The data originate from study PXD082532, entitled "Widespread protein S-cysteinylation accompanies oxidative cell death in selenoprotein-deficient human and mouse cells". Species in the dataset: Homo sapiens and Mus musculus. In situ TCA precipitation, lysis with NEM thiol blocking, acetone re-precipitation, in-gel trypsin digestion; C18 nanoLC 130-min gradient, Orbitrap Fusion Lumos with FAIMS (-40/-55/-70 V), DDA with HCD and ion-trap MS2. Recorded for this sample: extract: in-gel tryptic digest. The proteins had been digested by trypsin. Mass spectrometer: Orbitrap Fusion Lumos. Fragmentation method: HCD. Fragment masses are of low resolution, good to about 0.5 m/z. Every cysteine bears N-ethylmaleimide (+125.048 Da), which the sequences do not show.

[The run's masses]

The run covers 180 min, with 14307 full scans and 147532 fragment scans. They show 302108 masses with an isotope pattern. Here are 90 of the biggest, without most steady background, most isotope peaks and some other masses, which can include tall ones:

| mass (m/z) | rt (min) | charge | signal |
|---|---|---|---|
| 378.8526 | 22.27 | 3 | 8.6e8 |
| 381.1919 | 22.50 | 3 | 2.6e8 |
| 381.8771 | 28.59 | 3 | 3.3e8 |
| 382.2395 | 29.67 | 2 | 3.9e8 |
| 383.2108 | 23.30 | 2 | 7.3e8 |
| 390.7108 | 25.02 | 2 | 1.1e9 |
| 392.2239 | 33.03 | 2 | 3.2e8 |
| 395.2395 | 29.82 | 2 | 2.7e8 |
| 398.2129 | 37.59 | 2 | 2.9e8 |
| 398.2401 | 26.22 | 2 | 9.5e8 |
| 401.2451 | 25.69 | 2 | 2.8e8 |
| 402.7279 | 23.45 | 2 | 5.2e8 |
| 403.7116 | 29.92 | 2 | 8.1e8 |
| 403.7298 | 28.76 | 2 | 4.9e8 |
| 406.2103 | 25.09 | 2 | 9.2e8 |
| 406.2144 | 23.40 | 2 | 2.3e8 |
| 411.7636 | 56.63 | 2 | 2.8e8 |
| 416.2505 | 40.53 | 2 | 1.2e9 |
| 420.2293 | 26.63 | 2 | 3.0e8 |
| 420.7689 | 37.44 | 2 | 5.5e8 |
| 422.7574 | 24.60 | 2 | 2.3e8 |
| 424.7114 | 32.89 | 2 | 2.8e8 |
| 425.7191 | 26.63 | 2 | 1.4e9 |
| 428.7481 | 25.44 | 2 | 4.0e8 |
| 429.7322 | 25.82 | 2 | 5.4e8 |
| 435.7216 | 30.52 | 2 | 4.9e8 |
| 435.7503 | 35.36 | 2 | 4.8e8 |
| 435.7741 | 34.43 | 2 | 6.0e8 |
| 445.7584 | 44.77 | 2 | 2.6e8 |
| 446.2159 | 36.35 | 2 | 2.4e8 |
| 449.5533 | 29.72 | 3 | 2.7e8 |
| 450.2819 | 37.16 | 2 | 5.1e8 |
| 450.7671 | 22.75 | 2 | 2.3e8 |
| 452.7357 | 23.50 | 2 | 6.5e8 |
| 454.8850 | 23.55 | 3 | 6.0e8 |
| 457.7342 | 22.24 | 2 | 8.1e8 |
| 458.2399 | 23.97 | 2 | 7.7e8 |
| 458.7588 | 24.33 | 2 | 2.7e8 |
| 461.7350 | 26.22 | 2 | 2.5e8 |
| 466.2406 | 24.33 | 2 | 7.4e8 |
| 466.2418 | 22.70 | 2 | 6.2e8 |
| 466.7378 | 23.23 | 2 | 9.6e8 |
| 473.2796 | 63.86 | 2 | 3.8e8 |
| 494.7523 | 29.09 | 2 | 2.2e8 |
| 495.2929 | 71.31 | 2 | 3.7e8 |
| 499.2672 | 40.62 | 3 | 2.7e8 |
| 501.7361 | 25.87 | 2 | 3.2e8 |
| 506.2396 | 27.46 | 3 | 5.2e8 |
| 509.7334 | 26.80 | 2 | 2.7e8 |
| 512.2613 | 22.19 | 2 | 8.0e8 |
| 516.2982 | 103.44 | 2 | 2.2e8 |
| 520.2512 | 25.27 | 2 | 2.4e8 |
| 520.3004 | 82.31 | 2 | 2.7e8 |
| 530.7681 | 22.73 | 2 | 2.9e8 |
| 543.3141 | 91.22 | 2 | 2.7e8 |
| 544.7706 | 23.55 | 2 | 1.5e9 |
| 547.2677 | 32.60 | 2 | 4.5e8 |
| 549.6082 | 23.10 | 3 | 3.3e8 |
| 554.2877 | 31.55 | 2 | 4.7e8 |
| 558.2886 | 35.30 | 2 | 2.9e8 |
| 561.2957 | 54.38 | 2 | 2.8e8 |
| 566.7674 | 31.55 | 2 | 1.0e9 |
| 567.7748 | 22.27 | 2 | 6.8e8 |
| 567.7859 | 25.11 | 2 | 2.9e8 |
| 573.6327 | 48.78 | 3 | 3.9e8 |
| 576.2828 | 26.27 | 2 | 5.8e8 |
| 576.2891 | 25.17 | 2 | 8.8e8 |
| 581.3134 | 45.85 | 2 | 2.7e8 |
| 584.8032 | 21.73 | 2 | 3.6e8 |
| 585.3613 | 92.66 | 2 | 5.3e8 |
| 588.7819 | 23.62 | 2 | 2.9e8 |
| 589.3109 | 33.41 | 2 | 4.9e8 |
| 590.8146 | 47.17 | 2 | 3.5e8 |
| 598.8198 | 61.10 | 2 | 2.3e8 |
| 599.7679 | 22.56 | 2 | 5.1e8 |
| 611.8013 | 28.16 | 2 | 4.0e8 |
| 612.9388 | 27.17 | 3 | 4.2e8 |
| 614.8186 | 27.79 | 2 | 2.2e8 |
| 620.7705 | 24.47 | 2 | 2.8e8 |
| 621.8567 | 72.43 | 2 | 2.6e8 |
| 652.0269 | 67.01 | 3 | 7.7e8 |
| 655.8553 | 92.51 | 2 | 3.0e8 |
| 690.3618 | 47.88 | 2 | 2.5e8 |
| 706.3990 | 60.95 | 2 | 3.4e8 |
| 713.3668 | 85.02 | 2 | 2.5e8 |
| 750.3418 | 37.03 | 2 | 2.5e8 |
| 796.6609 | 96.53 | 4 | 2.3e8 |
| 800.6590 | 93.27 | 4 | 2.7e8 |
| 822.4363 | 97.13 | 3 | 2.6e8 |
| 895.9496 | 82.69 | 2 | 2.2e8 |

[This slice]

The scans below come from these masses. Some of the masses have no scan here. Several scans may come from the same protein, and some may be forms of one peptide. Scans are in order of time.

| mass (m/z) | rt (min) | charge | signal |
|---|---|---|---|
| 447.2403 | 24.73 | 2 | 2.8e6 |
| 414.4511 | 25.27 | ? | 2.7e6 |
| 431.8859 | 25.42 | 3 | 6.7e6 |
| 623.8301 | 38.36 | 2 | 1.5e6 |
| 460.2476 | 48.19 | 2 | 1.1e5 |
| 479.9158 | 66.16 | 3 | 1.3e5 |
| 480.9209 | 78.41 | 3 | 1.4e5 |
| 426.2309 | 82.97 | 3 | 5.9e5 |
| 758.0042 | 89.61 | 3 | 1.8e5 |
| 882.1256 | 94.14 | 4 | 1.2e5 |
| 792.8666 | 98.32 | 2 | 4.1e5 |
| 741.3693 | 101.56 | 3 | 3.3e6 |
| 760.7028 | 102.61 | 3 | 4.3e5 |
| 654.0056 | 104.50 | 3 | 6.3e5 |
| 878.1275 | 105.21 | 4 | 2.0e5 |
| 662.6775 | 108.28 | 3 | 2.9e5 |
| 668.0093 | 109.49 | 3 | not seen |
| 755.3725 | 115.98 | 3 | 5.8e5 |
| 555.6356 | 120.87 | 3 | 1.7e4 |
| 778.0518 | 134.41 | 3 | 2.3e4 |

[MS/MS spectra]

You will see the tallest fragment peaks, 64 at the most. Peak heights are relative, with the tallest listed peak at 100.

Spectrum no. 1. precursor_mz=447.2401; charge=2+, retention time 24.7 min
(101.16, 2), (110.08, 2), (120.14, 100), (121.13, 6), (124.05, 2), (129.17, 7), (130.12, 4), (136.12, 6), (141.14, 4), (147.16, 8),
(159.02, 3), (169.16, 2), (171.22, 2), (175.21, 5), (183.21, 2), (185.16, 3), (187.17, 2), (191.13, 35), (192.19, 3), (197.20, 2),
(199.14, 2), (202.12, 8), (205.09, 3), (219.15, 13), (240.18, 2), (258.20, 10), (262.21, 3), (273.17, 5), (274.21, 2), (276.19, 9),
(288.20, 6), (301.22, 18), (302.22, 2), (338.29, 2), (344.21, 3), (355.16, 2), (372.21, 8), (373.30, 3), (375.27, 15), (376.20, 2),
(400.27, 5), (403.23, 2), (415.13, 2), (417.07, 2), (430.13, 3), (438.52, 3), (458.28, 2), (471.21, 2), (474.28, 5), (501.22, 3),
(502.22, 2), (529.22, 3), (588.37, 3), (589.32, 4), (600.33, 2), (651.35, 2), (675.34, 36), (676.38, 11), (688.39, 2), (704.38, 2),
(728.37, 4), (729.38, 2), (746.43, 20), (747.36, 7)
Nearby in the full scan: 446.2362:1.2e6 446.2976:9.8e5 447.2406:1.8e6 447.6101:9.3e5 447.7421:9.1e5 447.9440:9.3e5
Assignments: 147.16 y1 +K | 276.19 y2 +E | 375.27 y3 +V | 474.28 y4 +V | 588.37 y5 +N | 675.34 y6 +S | 746.43 y7 +A | 219.15 b2 +FA | 129.17 y1-H2O | 258.20 y2-H2O | 728.37 y7-H2O | 288.20 b3-H2O | 403.23 b4-NH3 | 501.22 b5-H2O | 600.33 b6-H2O | 191.13 a2 | 376.20 y3 iso1 | 676.38 y6 iso1
Rank 1: FASNVVEK 0.99
From: Pumilio homolog 1 (PUM1, Q14671, Homo sapiens) (or a close relative)

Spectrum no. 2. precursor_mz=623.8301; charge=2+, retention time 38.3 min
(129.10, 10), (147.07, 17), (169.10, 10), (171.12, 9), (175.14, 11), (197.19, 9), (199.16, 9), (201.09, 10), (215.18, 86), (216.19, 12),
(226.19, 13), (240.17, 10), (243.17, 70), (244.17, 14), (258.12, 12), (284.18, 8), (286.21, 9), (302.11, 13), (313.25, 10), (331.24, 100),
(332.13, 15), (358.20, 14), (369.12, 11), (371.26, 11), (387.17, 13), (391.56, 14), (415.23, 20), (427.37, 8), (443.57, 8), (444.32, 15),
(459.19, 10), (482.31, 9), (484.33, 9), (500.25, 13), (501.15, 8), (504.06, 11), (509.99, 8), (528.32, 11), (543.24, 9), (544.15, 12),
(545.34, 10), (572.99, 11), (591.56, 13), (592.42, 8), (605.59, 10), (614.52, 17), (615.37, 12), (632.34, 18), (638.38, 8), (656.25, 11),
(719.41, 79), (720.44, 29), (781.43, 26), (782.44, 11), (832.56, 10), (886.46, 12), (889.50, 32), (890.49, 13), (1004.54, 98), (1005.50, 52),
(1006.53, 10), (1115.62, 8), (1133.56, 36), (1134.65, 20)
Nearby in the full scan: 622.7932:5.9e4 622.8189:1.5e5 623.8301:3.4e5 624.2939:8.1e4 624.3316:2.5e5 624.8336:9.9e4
Assignments: 147.07 y1 +K | 331.24 y3 +PS | 444.32 y4 +L | 545.34 y5 +T | 632.34 y6 +S | 719.41 y7 +S | 832.56 y8 +I | 889.50 y9 +G | 1004.54 y10 +D | 1133.56 y11 +E | 243.17 b2 +IE | 358.20 b3 +D | 415.23 b4 +G | 528.32 b5 +I | 129.10 y1-H2O | 313.25 y3-H2O | 1115.62 y11-H2O | 215.18 a2 | 387.17 a4 | 500.25 a5 | 720.44 y7 iso1 | 890.49 y9 iso1 | 1005.50 y10 iso1 | 1134.65 y11 iso1
Rank 1: IEDGISSTLPSK 0.99
From: Leucine zipper protein 1 (LUZP1, Q86V48, Homo sapiens)

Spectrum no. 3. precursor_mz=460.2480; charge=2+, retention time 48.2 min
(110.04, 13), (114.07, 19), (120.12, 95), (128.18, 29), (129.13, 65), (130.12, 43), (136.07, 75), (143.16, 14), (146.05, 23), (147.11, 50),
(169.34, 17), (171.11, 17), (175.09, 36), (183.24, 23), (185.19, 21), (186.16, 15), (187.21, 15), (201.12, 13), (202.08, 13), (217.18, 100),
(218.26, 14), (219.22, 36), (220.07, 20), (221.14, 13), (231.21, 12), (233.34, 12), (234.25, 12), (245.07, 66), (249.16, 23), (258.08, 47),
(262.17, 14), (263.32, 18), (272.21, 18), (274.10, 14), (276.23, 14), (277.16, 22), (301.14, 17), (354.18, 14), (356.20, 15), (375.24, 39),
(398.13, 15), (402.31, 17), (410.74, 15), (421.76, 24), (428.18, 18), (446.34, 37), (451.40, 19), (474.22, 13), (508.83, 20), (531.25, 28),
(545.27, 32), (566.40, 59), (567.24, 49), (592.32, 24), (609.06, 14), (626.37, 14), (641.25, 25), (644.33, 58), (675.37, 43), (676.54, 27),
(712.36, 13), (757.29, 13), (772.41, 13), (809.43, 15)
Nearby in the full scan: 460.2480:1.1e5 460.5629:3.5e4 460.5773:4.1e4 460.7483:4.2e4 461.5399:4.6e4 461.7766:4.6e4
Relative to scan 1, this peptide measures about 26.02 Da heavier. The peaks in common include scan 1's y1, y2, y3, y4 and y6. Moved by the same mass: scan 1's b2 to 245.07.
Assignments: 147.11 y1 +K | 276.23 y2 +E | 375.24 y3 +V | 474.22 y4 +V | 675.37 y6 +SN | 245.07 b2 +(+26.02)-FA | 446.34 b4 +SN | 545.27 b5 +V | 644.33 b6 +V | 129.13 y1-H2O | 428.18 b4-H2O | 626.37 b6-H2O | 146.05 a1 | 217.18 a2 | 451.40 parent-H2O²⁺ | 120.12 Imm-F
Rank 1: (+26.02)-FASNVVEK 0.85
From: Pumilio homolog 1 (PUM1, Q14671, Homo sapiens) (or a close relative)

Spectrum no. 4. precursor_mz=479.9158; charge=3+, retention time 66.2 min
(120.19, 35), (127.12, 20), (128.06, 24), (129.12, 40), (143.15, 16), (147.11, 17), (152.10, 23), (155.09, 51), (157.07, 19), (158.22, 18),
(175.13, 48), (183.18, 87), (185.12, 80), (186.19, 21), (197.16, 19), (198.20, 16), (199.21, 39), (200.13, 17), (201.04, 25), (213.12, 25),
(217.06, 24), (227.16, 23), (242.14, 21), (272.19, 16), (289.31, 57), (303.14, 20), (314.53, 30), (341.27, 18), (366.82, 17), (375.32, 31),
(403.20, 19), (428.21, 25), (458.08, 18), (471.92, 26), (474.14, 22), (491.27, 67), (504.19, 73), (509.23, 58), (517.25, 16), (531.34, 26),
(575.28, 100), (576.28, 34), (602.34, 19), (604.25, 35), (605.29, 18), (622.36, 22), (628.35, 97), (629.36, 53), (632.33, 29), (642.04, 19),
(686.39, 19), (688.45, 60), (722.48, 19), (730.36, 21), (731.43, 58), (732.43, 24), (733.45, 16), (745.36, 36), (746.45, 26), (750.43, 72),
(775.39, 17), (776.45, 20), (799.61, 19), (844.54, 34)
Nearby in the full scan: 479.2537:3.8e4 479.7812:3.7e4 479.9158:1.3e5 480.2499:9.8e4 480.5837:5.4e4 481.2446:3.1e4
Assignments: 175.13 y1 +R | 375.32 y3 +AE | 504.19 y4 +E | 575.28 y5 +A | 688.45 y6 +L | 509.23 b4 | 622.36 b5 +L | 750.43 b6 +Q | 632.33 b11²⁺ | 157.07 y1-H2O | 491.27 b4-H2O | 366.82 b6-H2O²⁺ | 152.10 a1 | 474.14 parent-H2O³⁺ | 576.28 y5 iso1
Rank 1: (+42.01)-HDITLQLAEAER 0.75
From: Leucine zipper protein 1 (LUZP1, Q86V48, Homo sapiens), if the peptide is right

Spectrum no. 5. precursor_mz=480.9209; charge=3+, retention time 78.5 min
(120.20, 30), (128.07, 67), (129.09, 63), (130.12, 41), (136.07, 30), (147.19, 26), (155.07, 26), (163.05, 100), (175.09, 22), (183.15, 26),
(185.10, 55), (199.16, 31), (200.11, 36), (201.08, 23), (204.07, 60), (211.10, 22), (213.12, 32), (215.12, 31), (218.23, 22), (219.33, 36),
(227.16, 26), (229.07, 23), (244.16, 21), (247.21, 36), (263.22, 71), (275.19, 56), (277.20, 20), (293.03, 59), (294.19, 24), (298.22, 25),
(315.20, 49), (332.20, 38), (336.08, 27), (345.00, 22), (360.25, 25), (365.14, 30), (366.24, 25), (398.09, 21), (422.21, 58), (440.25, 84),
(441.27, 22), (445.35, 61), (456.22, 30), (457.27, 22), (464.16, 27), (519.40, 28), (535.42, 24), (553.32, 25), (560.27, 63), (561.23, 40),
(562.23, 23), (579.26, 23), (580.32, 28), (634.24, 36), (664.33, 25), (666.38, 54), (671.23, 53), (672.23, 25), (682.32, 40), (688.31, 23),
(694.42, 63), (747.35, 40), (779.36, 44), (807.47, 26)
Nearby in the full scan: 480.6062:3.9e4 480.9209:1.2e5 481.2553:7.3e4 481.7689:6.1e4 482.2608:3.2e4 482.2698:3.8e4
Assignments: 204.07 y2 +GK | 332.20 y3 +Q | 560.27 y5 +DL | 688.31 y6 +Q | 345.00 y6²⁺ | 440.25 b3 +(+42.01)-IHF | 553.32 b4 +I | 277.20 b4²⁺ | 682.32 b5 +E | 422.21 b3-H2O | 664.33 b5-H2O | 128.07 a1 | 147.19 b2²⁺ or y1 | 120.20 Imm-F
Rank 1: (+42.01)-IHFIEAQDLQGK 0.80
From: Extended synaptotagmin-2 (ESYT2, A0FGR8, Homo sapiens), if the peptide is right

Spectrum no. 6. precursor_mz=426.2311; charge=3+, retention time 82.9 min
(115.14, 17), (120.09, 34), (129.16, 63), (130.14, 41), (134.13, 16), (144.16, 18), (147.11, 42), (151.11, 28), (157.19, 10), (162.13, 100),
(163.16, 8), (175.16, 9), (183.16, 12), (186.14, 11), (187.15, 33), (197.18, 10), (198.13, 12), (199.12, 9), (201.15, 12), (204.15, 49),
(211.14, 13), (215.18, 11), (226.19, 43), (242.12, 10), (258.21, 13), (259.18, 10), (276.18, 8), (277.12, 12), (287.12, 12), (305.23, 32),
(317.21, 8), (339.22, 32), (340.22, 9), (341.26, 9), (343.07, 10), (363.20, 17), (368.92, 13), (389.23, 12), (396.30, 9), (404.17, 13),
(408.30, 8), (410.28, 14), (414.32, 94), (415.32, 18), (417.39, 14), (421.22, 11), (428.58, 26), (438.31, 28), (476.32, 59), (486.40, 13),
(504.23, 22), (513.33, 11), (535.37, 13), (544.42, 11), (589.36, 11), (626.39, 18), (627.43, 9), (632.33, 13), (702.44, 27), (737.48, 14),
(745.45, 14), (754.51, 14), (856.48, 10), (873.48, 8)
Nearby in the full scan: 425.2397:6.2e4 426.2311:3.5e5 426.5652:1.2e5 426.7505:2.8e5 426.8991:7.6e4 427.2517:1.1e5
Assignments: 147.11 y1 +K | 276.18 y2 +E | 389.23 y3 +L | 504.23 y4 +D | 632.33 y5 +K | 745.45 y6 +L | 873.48 y7 +Q | 544.42 y9²⁺ +DV | 305.23 b2 +(+42.01)-FD | 404.17 b3 +V | 129.16 y1-H2O | 287.12 b2-H2O | 162.13 a1 | 277.12 a2 | 120.09 Imm-F
Rank 1: (+42.01)-FDVQLKDLEK 0.85
From: Small ribosomal subunit protein uS8 (RPS15A, P62244, Homo sapiens)

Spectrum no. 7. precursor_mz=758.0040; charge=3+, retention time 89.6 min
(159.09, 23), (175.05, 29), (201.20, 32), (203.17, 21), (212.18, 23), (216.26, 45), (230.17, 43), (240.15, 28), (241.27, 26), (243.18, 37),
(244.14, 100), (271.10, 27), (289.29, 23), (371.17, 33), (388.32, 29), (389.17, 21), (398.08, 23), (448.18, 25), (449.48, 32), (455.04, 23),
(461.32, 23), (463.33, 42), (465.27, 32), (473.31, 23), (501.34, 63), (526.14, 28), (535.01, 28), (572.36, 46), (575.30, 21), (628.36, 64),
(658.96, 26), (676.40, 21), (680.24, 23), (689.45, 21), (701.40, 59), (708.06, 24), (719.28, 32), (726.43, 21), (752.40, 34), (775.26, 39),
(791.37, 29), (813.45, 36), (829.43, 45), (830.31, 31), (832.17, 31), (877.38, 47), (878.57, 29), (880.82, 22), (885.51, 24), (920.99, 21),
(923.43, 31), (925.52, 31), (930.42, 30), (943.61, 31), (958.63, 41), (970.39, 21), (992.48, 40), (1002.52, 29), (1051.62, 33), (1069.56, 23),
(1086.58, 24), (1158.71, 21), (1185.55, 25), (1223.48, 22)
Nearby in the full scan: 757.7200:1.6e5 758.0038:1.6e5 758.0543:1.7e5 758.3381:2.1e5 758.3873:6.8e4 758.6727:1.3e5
Assignments: 719.28 y6 | 877.38 y8 +GT | 992.48 y9 +D | 244.14 b2 +GW | 473.31 b4 +TQ | 448.18 y4-H2O | 689.45 b11-H2O²⁺ | 216.26 a2 | 752.40 parent-H2O³⁺ | 159.09 Imm-W | 878.57 y8 iso1
Rank 1: GWTQWYDLTEDGTRPQAM(+15.99)T 0.90
From: Extended synaptotagmin-2 (ESYT2, A0FGR8, Homo sapiens)

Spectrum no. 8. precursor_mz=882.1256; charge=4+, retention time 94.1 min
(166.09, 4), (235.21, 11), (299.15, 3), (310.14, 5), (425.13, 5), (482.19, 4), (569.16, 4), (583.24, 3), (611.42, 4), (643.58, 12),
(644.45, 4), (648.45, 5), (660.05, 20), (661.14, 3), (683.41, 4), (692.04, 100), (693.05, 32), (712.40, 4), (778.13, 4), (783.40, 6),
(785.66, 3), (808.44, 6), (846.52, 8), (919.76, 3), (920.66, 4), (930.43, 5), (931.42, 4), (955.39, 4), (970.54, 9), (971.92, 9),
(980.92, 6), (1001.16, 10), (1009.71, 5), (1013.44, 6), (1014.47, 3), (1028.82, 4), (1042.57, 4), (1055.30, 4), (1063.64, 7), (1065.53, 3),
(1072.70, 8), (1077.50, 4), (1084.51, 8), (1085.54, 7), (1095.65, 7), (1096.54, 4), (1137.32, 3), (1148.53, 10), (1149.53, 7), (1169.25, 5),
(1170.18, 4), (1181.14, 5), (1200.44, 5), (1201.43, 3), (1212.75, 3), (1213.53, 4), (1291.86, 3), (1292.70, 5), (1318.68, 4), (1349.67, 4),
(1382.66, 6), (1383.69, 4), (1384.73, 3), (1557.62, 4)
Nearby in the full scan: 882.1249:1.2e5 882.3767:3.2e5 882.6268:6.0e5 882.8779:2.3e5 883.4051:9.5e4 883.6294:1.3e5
Assignments: 583.24 y5 | 783.40 y7 +AE | 930.43 y8 +F | 1077.50 y9 +M(+15.99) | 1148.53 y10 +A | 643.58 y11²⁺ +H | 1382.66 y12 +P | 692.04 y12²⁺ | 846.52 y15²⁺ +HGD | 970.54 y17²⁺ +TF | 1095.65 y19²⁺ +SY | 1169.25 y20²⁺ +F | 1212.75 y21²⁺ +S | 1291.86 y23²⁺ +GT | 299.15 b4 | 1001.16 b14 | 1072.70 b24²⁺ | 425.13 b6-H2O | 482.19 b7-H2O | 569.16 b8-H2O | 1084.51 b15-H2O | 660.05 b17-H2O²⁺ | 1085.54 b15-H2O iso1 | 1149.53 y10 iso1 | 1383.69 y12 iso1
Rank 1: GSGPSGGSGGGAN(+0.98)GTSFSYTFHGDPHAM(+15.99)FAEFFGGR 0.80
From: DnaJ homolog subfamily B member 1 (DNAJB1, P25685, Homo sapiens), if the peptide is right

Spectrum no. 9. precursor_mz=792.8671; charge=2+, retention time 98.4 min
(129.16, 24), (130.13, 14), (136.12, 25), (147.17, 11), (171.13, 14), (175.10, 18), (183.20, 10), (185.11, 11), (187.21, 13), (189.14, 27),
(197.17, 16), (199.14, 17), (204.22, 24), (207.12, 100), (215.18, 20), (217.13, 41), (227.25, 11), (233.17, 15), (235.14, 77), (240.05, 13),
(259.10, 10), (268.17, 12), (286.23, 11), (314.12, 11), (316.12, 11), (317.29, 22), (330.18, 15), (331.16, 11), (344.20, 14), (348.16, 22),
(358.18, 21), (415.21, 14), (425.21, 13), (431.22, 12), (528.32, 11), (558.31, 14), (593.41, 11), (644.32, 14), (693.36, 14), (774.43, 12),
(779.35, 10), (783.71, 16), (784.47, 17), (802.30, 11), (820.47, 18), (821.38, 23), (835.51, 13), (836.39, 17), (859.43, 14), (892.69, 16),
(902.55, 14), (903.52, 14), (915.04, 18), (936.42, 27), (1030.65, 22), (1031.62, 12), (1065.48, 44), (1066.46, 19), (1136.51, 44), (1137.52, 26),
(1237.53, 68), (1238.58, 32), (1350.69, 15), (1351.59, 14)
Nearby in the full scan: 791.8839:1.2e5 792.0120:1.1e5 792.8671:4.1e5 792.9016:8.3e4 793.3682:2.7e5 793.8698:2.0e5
Assignments: 147.17 y1 +K | 204.22 y2 +G | 317.29 y3 +L | 593.41 y5 +FE | 821.38 y6 +C | 936.42 y7 +D | 1065.48 y8 +E | 1136.51 y9 +A | 1237.53 y10 +T | 1350.69 y11 +L | 235.14 b2 +SF | 348.16 b3 +L | 129.16 y1-H2O | 217.13 b2-H2O | 330.18 b3-H2O | 431.22 b4-H2O | 207.12 a2 | 1066.46 y8 iso1 | 1137.52 y9 iso1 | 1238.58 y10 iso1 | 1351.59 y11 iso1
Rank 1: SFLTAEDCFELGK 0.99
From: Prolyl 4-hydroxylase subunit alpha-1 (P4HA1, P13674, Homo sapiens)

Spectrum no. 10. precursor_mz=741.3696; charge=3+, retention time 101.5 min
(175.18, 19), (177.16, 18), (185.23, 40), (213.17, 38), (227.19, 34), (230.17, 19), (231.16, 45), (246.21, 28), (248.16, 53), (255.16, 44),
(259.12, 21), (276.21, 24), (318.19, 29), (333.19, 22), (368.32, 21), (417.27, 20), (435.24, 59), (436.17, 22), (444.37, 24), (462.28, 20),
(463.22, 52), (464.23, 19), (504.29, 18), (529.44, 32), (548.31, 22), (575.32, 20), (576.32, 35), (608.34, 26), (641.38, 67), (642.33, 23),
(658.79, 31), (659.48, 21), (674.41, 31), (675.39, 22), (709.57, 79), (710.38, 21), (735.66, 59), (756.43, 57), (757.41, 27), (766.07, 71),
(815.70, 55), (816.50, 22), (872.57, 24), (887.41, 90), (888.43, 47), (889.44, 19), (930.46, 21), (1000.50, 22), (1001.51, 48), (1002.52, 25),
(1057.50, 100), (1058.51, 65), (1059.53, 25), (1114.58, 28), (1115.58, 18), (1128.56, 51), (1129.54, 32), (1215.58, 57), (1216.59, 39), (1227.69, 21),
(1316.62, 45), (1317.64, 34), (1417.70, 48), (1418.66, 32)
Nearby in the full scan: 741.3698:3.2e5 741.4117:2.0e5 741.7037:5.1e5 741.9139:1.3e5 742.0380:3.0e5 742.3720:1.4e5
Assignments: 175.18 y1 +R | 246.21 y2 +A | 504.29 y4 +EE | 641.38 y5 +H | 756.43 y6 +D | 887.41 y7 +M | 444.37 y7²⁺ | 1000.50 y8 +I | 1057.50 y9 +G | 529.44 y9²⁺ | 1128.56 y10 +A | 1215.58 y11 +S | 608.34 y11²⁺ | 1316.62 y12 +T | 658.79 y12²⁺ | 1417.70 y13 +T | 709.57 y13²⁺ | 766.07 y14²⁺ +L | 815.70 y15²⁺ +V | 276.21 b2 +QF | 333.19 b3 +G | 259.12 b2-NH3 | 462.28 b4-H2O | 463.22 b4-NH3 | 575.32 b5-H2O | 674.41 b6-H2O | 248.16 a2 | 735.66 parent-H2O³⁺ | 464.23 b4-NH3 iso1 | 642.33 y5 iso1 | 757.41 y6 iso1 | 888.43 y7 iso1 | 1058.51 y9 iso1 | 1129.54 y10 iso1 | 1216.59 y11 iso1 | 1317.64 y12 iso1 | 1418.66 y13 iso1
Rank 1: QFGFIVLTTSAGIMDHEEAR 0.99
From: Small ribosomal subunit protein uS8 (RPS15A, P62244, Homo sapiens)

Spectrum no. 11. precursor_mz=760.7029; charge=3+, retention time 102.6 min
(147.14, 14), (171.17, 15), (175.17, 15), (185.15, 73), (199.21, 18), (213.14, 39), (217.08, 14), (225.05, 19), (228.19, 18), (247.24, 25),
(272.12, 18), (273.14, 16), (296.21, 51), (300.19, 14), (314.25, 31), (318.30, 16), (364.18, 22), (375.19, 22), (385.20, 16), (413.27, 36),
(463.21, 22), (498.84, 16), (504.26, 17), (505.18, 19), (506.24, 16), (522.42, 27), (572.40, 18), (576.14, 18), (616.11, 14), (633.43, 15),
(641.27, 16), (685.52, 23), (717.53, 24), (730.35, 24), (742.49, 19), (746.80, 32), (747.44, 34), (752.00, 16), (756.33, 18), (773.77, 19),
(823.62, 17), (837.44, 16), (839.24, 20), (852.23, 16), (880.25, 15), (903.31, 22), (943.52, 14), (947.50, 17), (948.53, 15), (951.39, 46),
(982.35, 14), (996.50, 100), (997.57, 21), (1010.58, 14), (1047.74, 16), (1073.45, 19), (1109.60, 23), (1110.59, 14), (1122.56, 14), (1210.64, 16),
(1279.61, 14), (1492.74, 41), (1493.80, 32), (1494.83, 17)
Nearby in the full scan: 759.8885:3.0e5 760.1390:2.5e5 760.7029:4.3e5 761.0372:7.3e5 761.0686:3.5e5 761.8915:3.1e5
Compared with scan 10, this peptide measures about 58.00 Da heavier. The peaks in common include scan 10's y1, y4, y5 and y6.
Assignments: 175.17 y1 +R | 504.26 y4 +EEA | 641.27 y5 +H | 756.33 y6 +D | 903.31 y7 +M(+15.99) | 1073.45 y9 +GI | 616.11 y11²⁺ +SA | 717.53 y13²⁺ +TT | 773.77 y14²⁺ +L | 823.62 y15²⁺ +V | 982.35 y18²⁺ +GFI | 171.17 b1 +(+42.01)-Q | 522.42 b4 +FGF | 228.19 y2-H2O | 300.19 b2-H2O | 505.18 b4-NH3 | 318.30 b2 or b5²⁺ | 375.19 y3 or b3 | 880.25 y16²⁺ or b16-H2O²⁺
Rank 1: (+42.01)-QFGFIVLTTSAGIM(+15.99)DHEEAR 0.90
From: Small ribosomal subunit protein uS8 (RPS15A, P62244, Homo sapiens)

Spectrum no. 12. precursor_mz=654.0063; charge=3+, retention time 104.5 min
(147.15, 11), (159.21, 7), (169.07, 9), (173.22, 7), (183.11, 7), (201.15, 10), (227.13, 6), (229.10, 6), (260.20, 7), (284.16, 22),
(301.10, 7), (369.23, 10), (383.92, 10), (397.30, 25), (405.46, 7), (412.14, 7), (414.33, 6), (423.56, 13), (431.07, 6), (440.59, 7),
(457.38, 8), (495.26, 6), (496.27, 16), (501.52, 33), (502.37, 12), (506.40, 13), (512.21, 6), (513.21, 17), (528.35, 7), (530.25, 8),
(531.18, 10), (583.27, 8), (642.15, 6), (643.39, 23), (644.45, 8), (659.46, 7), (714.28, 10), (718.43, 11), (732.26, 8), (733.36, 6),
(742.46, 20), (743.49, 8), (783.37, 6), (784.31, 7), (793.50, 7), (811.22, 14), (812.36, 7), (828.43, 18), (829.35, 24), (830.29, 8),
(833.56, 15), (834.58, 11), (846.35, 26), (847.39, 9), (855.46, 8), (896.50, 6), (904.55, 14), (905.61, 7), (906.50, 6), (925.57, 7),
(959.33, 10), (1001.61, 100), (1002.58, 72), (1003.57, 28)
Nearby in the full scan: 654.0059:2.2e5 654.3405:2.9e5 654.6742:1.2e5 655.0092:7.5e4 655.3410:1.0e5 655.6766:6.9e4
Assignments: 147.15 y1 +K | 260.20 y2 +L | 506.40 y4 +FV | 718.43 y6 +IV | 833.56 y7 +D | 904.55 y8 +A | 1001.61 y9 +P | 501.52 y9²⁺ | 531.18 b5 | 732.26 b7 +SN | 846.35 b8 +N | 959.33 b9 +I | 169.07 b2-H2O | 284.16 b3-H2O | 412.14 b4-H2O | 513.21 b5-H2O | 714.28 b7-H2O | 829.35 b8-NH3 | 830.29 b8-NH3 iso1 | 847.39 b8 iso1 | 905.61 y8 iso1 | 1002.58 y9 iso1
Rank 1: EGDQTSNNIPADIVFVLK 0.99
From: DnaJ homolog subfamily B member 1 (DNAJB1, P25685, Homo sapiens)

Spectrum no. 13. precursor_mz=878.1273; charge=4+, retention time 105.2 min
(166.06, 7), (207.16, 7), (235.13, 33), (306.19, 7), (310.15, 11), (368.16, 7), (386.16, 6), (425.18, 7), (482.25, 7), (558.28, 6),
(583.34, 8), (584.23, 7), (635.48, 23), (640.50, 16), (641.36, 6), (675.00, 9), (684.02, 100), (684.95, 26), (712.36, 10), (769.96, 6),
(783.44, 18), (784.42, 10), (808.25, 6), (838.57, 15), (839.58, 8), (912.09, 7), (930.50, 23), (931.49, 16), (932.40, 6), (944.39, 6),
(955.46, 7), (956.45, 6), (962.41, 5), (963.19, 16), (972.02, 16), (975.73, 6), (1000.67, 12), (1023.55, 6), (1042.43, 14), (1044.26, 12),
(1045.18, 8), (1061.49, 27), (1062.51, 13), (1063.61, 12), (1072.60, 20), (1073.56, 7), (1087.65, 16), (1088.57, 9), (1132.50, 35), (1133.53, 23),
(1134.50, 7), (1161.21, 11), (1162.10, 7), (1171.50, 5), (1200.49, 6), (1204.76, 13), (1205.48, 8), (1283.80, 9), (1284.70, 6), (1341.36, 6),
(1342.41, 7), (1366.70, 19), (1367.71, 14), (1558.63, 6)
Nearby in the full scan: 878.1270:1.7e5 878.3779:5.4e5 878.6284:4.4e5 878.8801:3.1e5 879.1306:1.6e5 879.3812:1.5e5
Assignments: 583.34 y5 | 712.36 y6 +E | 783.44 y7 +A | 930.50 y8 +F | 1061.49 y9 +M | 1132.50 y10 +A | 635.48 y11²⁺ +H | 1366.70 y12 +P | 684.02 y12²⁺ | 769.96 y14²⁺ +GD | 838.57 y15²⁺ +H | 962.41 y17²⁺ +TF | 1044.26 y18²⁺ +Y | 1087.65 y19²⁺ +S | 1161.21 y20²⁺ +F | 1204.76 y21²⁺ +S | 1283.80 y23²⁺ +GT | 1341.36 y24²⁺ +N(+0.98) | 1042.43 y31³⁺ | 386.16 b5 | 944.39 b13 | 1072.60 b24²⁺ | 368.16 b5-H2O | 425.18 b6-H2O | 482.25 b7-H2O | 1171.50 b16-H2O | 784.42 y7 iso1 | 931.49 y8 iso1 | 1062.51 y9 iso1 | 1133.53 y10 iso1 | 1367.71 y12 iso1
Rank 1: GSGPSGGSGGGAN(+0.98)GTSFSYTFHGDPHAMFAEFFGGR 0.90
From: DnaJ homolog subfamily B member 1 (DNAJB1, P25685, Homo sapiens)

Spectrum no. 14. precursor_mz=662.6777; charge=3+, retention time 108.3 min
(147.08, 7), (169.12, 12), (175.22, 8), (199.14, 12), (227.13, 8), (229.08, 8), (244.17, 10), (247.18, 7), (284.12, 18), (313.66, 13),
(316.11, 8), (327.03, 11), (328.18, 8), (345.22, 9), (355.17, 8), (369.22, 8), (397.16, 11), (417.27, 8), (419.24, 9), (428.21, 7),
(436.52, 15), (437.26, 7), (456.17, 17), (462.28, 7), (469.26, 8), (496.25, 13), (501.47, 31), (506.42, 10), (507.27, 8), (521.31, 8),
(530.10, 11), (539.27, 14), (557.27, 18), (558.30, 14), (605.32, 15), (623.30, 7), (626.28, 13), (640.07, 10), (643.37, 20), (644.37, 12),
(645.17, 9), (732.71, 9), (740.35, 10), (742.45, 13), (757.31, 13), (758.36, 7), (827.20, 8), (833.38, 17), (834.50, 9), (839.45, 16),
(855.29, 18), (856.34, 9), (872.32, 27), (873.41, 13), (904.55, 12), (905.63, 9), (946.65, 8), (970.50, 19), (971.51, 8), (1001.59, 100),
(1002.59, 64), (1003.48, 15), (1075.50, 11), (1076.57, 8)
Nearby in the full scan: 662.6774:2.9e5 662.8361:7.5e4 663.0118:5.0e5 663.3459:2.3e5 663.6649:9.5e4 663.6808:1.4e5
Relative to scan 12, the neutral mass is about 26.01 Da heavier. The peaks in common include that scan's y1, y4, y7, y8, y9 and y9²⁺. Moved by the same mass: that scan's b5 to 557.27, b8 to 872.32.
Assignments: 147.08 y1 +K | 506.42 y4 +FVL | 605.32 y5 +V | 833.38 y7 +DI | 417.27 y7²⁺ | 904.55 y8 +A | 1001.59 y9 +P | 501.47 y9²⁺ | 456.17 b4 | 557.27 b5 +T | 872.32 b8 +SNN | 539.27 b5-H2O | 855.29 b8-NH3 | 428.21 a4 | 834.50 y7 iso1 | 856.34 b8-NH3 iso1 | 873.41 b8 iso1 | 905.63 y8 iso1 | 1002.59 y9 iso1
Rank 1: (+26.02)-EGDQTSNNIPADIVFVLK 0.80
From: DnaJ homolog subfamily B member 1 (DNAJB1, P25685, Homo sapiens), if the peptide is right

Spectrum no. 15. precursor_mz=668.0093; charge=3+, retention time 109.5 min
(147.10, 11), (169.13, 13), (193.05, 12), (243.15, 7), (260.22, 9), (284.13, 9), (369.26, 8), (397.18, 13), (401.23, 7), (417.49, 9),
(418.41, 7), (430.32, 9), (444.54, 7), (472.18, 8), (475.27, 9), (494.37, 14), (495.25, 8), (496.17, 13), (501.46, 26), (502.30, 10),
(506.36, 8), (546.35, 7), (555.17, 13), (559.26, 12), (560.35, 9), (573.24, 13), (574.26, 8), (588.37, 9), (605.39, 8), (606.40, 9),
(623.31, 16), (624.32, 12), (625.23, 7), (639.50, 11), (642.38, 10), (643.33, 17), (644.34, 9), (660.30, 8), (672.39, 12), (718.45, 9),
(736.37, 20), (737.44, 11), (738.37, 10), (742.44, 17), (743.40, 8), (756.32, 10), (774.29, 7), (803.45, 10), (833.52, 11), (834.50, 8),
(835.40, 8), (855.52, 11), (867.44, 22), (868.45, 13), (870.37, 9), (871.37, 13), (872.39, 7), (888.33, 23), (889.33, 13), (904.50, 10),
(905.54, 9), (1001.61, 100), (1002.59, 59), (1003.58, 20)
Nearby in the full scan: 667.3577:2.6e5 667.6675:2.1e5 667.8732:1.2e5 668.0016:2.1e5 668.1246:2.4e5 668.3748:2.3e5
Assignments: 147.10 y1 +K | 260.22 y2 +L | 506.36 y4 +FV | 605.39 y5 +V | 718.45 y6 +I | 833.52 y7 +D | 417.49 y7²⁺ | 904.50 y8 +A | 1001.61 y9 +P | 672.39 y12²⁺ +NNI | 472.18 b4 | 573.24 b5 +T | 660.30 b6 +S | 774.29 b7 +N | 888.33 b8 +N | 243.15 y2-NH3 | 588.37 y5-NH3 | 555.17 b5-H2O | 756.32 b7-H2O | 870.37 b8-H2O | 501.46 y9²⁺ or b9²⁺ | 889.33 b8 iso1 | 1002.59 y9 iso1
Rank 1: (+42.01)-EGDQTSNNIPADIVFVLK 0.35
From: DnaJ homolog subfamily B member 1 (DNAJB1, P25685, Homo sapiens), if the peptide is right

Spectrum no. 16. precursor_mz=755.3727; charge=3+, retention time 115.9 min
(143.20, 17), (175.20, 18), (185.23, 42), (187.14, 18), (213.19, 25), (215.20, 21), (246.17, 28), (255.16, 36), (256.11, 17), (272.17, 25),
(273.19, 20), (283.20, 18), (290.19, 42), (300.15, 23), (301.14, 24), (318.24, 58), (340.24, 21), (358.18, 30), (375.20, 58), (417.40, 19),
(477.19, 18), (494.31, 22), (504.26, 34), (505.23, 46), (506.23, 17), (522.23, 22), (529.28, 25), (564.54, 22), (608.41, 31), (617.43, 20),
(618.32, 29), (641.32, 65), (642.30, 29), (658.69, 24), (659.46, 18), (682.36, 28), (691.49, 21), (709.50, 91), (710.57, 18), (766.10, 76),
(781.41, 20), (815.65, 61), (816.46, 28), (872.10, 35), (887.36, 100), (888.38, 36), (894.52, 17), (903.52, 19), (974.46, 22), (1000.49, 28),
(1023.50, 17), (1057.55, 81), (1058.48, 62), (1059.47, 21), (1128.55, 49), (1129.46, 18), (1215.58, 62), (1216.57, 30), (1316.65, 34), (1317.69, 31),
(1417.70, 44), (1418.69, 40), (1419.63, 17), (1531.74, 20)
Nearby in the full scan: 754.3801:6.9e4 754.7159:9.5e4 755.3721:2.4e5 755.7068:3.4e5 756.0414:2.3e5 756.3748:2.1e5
Assignments: 175.20 y1 +R | 246.17 y2 +A | 504.26 y4 +EE | 641.32 y5 +H | 887.36 y7 +MD | 1000.49 y8 +I | 1057.55 y9 +G | 529.28 y9²⁺ | 1128.55 y10 +A | 1215.58 y11 +S | 608.41 y11²⁺ | 1316.65 y12 +T | 658.69 y12²⁺ | 1417.70 y13 +T | 709.50 y13²⁺ | 766.10 y14²⁺ +L | 815.65 y15²⁺ +V | 872.10 y16²⁺ +I | 974.46 y18²⁺ +GF | 318.24 b2 +(+42.01)-QF | 522.23 b4 +GF | 300.15 b2-H2O | 301.14 b2-NH3 | 617.43 b5-H2O | 618.32 b5-NH3 | 143.20 a1 | 290.19 a2 | 494.31 a4 | 358.18 b3-NH3 or y3-NH3 | 375.20 y3 or b3 | 505.23 b4-NH3 or y14-H2O³⁺ | 642.30 y5 iso1 | 888.38 y7 iso1 | 1058.48 y9 iso1 | 1129.46 y10 iso1 | 1216.57 y11 iso1 | 1317.69 y12 iso1 | 1418.69 y13 iso1
Rank 1: (+42.01)-QFGFIVLTTSAGIMDHEEAR 0.50
From: Small ribosomal subunit protein uS8 (RPS15A, P62244, Homo sapiens), if the peptide is right

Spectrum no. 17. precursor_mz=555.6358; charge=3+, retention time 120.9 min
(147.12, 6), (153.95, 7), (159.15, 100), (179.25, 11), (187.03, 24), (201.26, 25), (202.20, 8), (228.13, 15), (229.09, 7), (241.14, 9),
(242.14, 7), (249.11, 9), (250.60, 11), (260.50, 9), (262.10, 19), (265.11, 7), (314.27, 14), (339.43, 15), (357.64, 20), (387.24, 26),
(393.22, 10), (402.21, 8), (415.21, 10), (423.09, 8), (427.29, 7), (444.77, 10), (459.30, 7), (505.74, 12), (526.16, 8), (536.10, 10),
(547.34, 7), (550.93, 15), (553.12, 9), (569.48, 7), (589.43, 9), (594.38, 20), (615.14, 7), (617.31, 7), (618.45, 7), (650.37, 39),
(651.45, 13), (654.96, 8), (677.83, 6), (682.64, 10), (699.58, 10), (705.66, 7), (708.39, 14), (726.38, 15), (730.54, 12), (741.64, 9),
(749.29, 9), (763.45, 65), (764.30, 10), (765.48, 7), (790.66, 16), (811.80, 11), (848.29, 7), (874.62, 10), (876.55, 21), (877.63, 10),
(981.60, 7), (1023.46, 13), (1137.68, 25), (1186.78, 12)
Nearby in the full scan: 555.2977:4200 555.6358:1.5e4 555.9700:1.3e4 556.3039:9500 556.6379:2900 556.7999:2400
Assignments: 147.12 y1 +K | 650.37 y5 | 763.45 y6 +L | 876.55 y7 +L | 1023.46 y8 +M(+15.99) | 1137.68 y9 +N | 569.48 y9²⁺ | 682.64 y11²⁺ +II | 187.03 b2 +SV | 415.21 b4 +DI | 159.15 a2 | 387.24 a4 | 651.45 y5 iso1 | 764.30 y6 iso1 | 877.63 y7 iso1
Rank 1: SVDIINM(+15.99)LLNFEIK 0.99
From: Intermembrane lipid transfer protein VPS13C (VPS13C, Q709C8, Homo sapiens)

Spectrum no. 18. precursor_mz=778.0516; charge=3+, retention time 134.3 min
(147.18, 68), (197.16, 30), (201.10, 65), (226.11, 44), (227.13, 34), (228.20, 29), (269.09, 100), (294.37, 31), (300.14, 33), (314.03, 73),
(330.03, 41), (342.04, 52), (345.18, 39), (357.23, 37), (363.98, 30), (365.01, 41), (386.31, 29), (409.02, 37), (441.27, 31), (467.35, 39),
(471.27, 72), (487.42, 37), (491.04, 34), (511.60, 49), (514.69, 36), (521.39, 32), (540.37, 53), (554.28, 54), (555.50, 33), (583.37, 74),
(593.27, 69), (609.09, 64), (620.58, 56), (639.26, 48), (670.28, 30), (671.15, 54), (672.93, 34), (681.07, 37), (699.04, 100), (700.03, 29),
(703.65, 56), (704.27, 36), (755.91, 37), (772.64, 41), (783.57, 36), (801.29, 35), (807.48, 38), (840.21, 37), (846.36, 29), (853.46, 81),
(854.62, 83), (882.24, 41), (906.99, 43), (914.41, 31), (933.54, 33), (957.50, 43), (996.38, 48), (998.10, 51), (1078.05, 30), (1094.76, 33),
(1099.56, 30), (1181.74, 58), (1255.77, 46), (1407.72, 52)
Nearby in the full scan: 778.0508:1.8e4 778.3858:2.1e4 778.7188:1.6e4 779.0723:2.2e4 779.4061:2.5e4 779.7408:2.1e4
Assignments: 147.18 y1 +K | 294.37 y2 +F | 365.01 y3 +A | 593.27 y5 +ID | 853.46 y7 +FI | 1094.76 y9 +LQ | 1181.74 y10 +S | 704.27 y12²⁺ +PQ | 996.38 y16²⁺ | 342.04 b2 +CI | 471.27 b3 +E | 699.04 b4 +C | 201.10 a1 | 314.03 a2 | 700.03 b4 iso1
Rank 1: CIECVQPQSLQFIIDAFK 0.99
From: Pumilio homolog 1 (PUM1, Q14671, Homo sapiens) (or a close relative)

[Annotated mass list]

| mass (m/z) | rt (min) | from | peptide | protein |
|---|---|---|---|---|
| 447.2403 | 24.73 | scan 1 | FASNVVEK | PUM1 (or a close relative) |
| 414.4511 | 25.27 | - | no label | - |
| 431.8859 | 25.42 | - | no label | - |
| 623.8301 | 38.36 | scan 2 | IEDGISSTLPSK | LUZP1 |
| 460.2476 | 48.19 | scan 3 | (+26.02)-FASNVVEK | PUM1 (or a close relative) |
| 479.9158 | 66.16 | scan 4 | (+42.01)-HDITLQLAEAER (uncertain) | LUZP1, if the peptide is right |
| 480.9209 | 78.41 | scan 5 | (+42.01)-IHFIEAQDLQGK (uncertain) | ESYT2, if the peptide is right |
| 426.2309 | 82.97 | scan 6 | (+42.01)-FDVQLKDLEK | RPS15A |
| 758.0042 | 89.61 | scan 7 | GWTQWYDLTEDGTRPQAM(+15.99)T | ESYT2 |
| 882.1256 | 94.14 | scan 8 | GSGPSGGSGGGAN(+0.98)GTSFSYTFHGDPHAM(+15.99)FAEFFGGR (uncertain) | DNAJB1, if the peptide is right |
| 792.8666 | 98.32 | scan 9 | SFLTAEDCFELGK | P4HA1 |
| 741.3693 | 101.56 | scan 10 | QFGFIVLTTSAGIMDHEEAR | RPS15A |
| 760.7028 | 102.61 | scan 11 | (+42.01)-QFGFIVLTTSAGIM(+15.99)DHEEAR | RPS15A |
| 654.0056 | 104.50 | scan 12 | EGDQTSNNIPADIVFVLK | DNAJB1 |
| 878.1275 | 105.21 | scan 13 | GSGPSGGSGGGAN(+0.98)GTSFSYTFHGDPHAMFAEFFGGR | DNAJB1 |
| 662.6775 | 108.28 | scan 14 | (+26.02)-EGDQTSNNIPADIVFVLK (uncertain) | DNAJB1, if the peptide is right |
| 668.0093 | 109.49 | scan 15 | (+42.01)-EGDQTSNNIPADIVFVLK (only a guess) | DNAJB1, if the peptide is right |
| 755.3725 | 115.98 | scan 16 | (+42.01)-QFGFIVLTTSAGIMDHEEAR (only a guess) | RPS15A, if the peptide is right |
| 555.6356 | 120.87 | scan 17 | SVDIINM(+15.99)LLNFEIK | VPS13C |
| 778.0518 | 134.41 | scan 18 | CIECVQPQSLQFIIDAFK | PUM1 (or a close relative) |

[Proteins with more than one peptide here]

- Scans 1, 3 and 18: 2 peptides of Pumilio homolog 1 (PUM1, Q14671, Homo sapiens). These scans cover residues 977-994 and 1077-1084 of its 1186 residues. Each could also come from a close relative.
- Scans 6, 10 and 11: 2 peptides of Small ribosomal subunit protein uS8 (RPS15A, P62244, Homo sapiens). These scans cover residues 79-88 and 98-117 of its 130 residues. Scan 16 may belong here too.
- Scans 12 and 13: 2 peptides of DnaJ homolog subfamily B member 1 (DNAJB1, P25685, Homo sapiens). These scans cover residues 74-109 and 223-240 of its 340 residues. Scans 8, 14 and 15 may belong here too.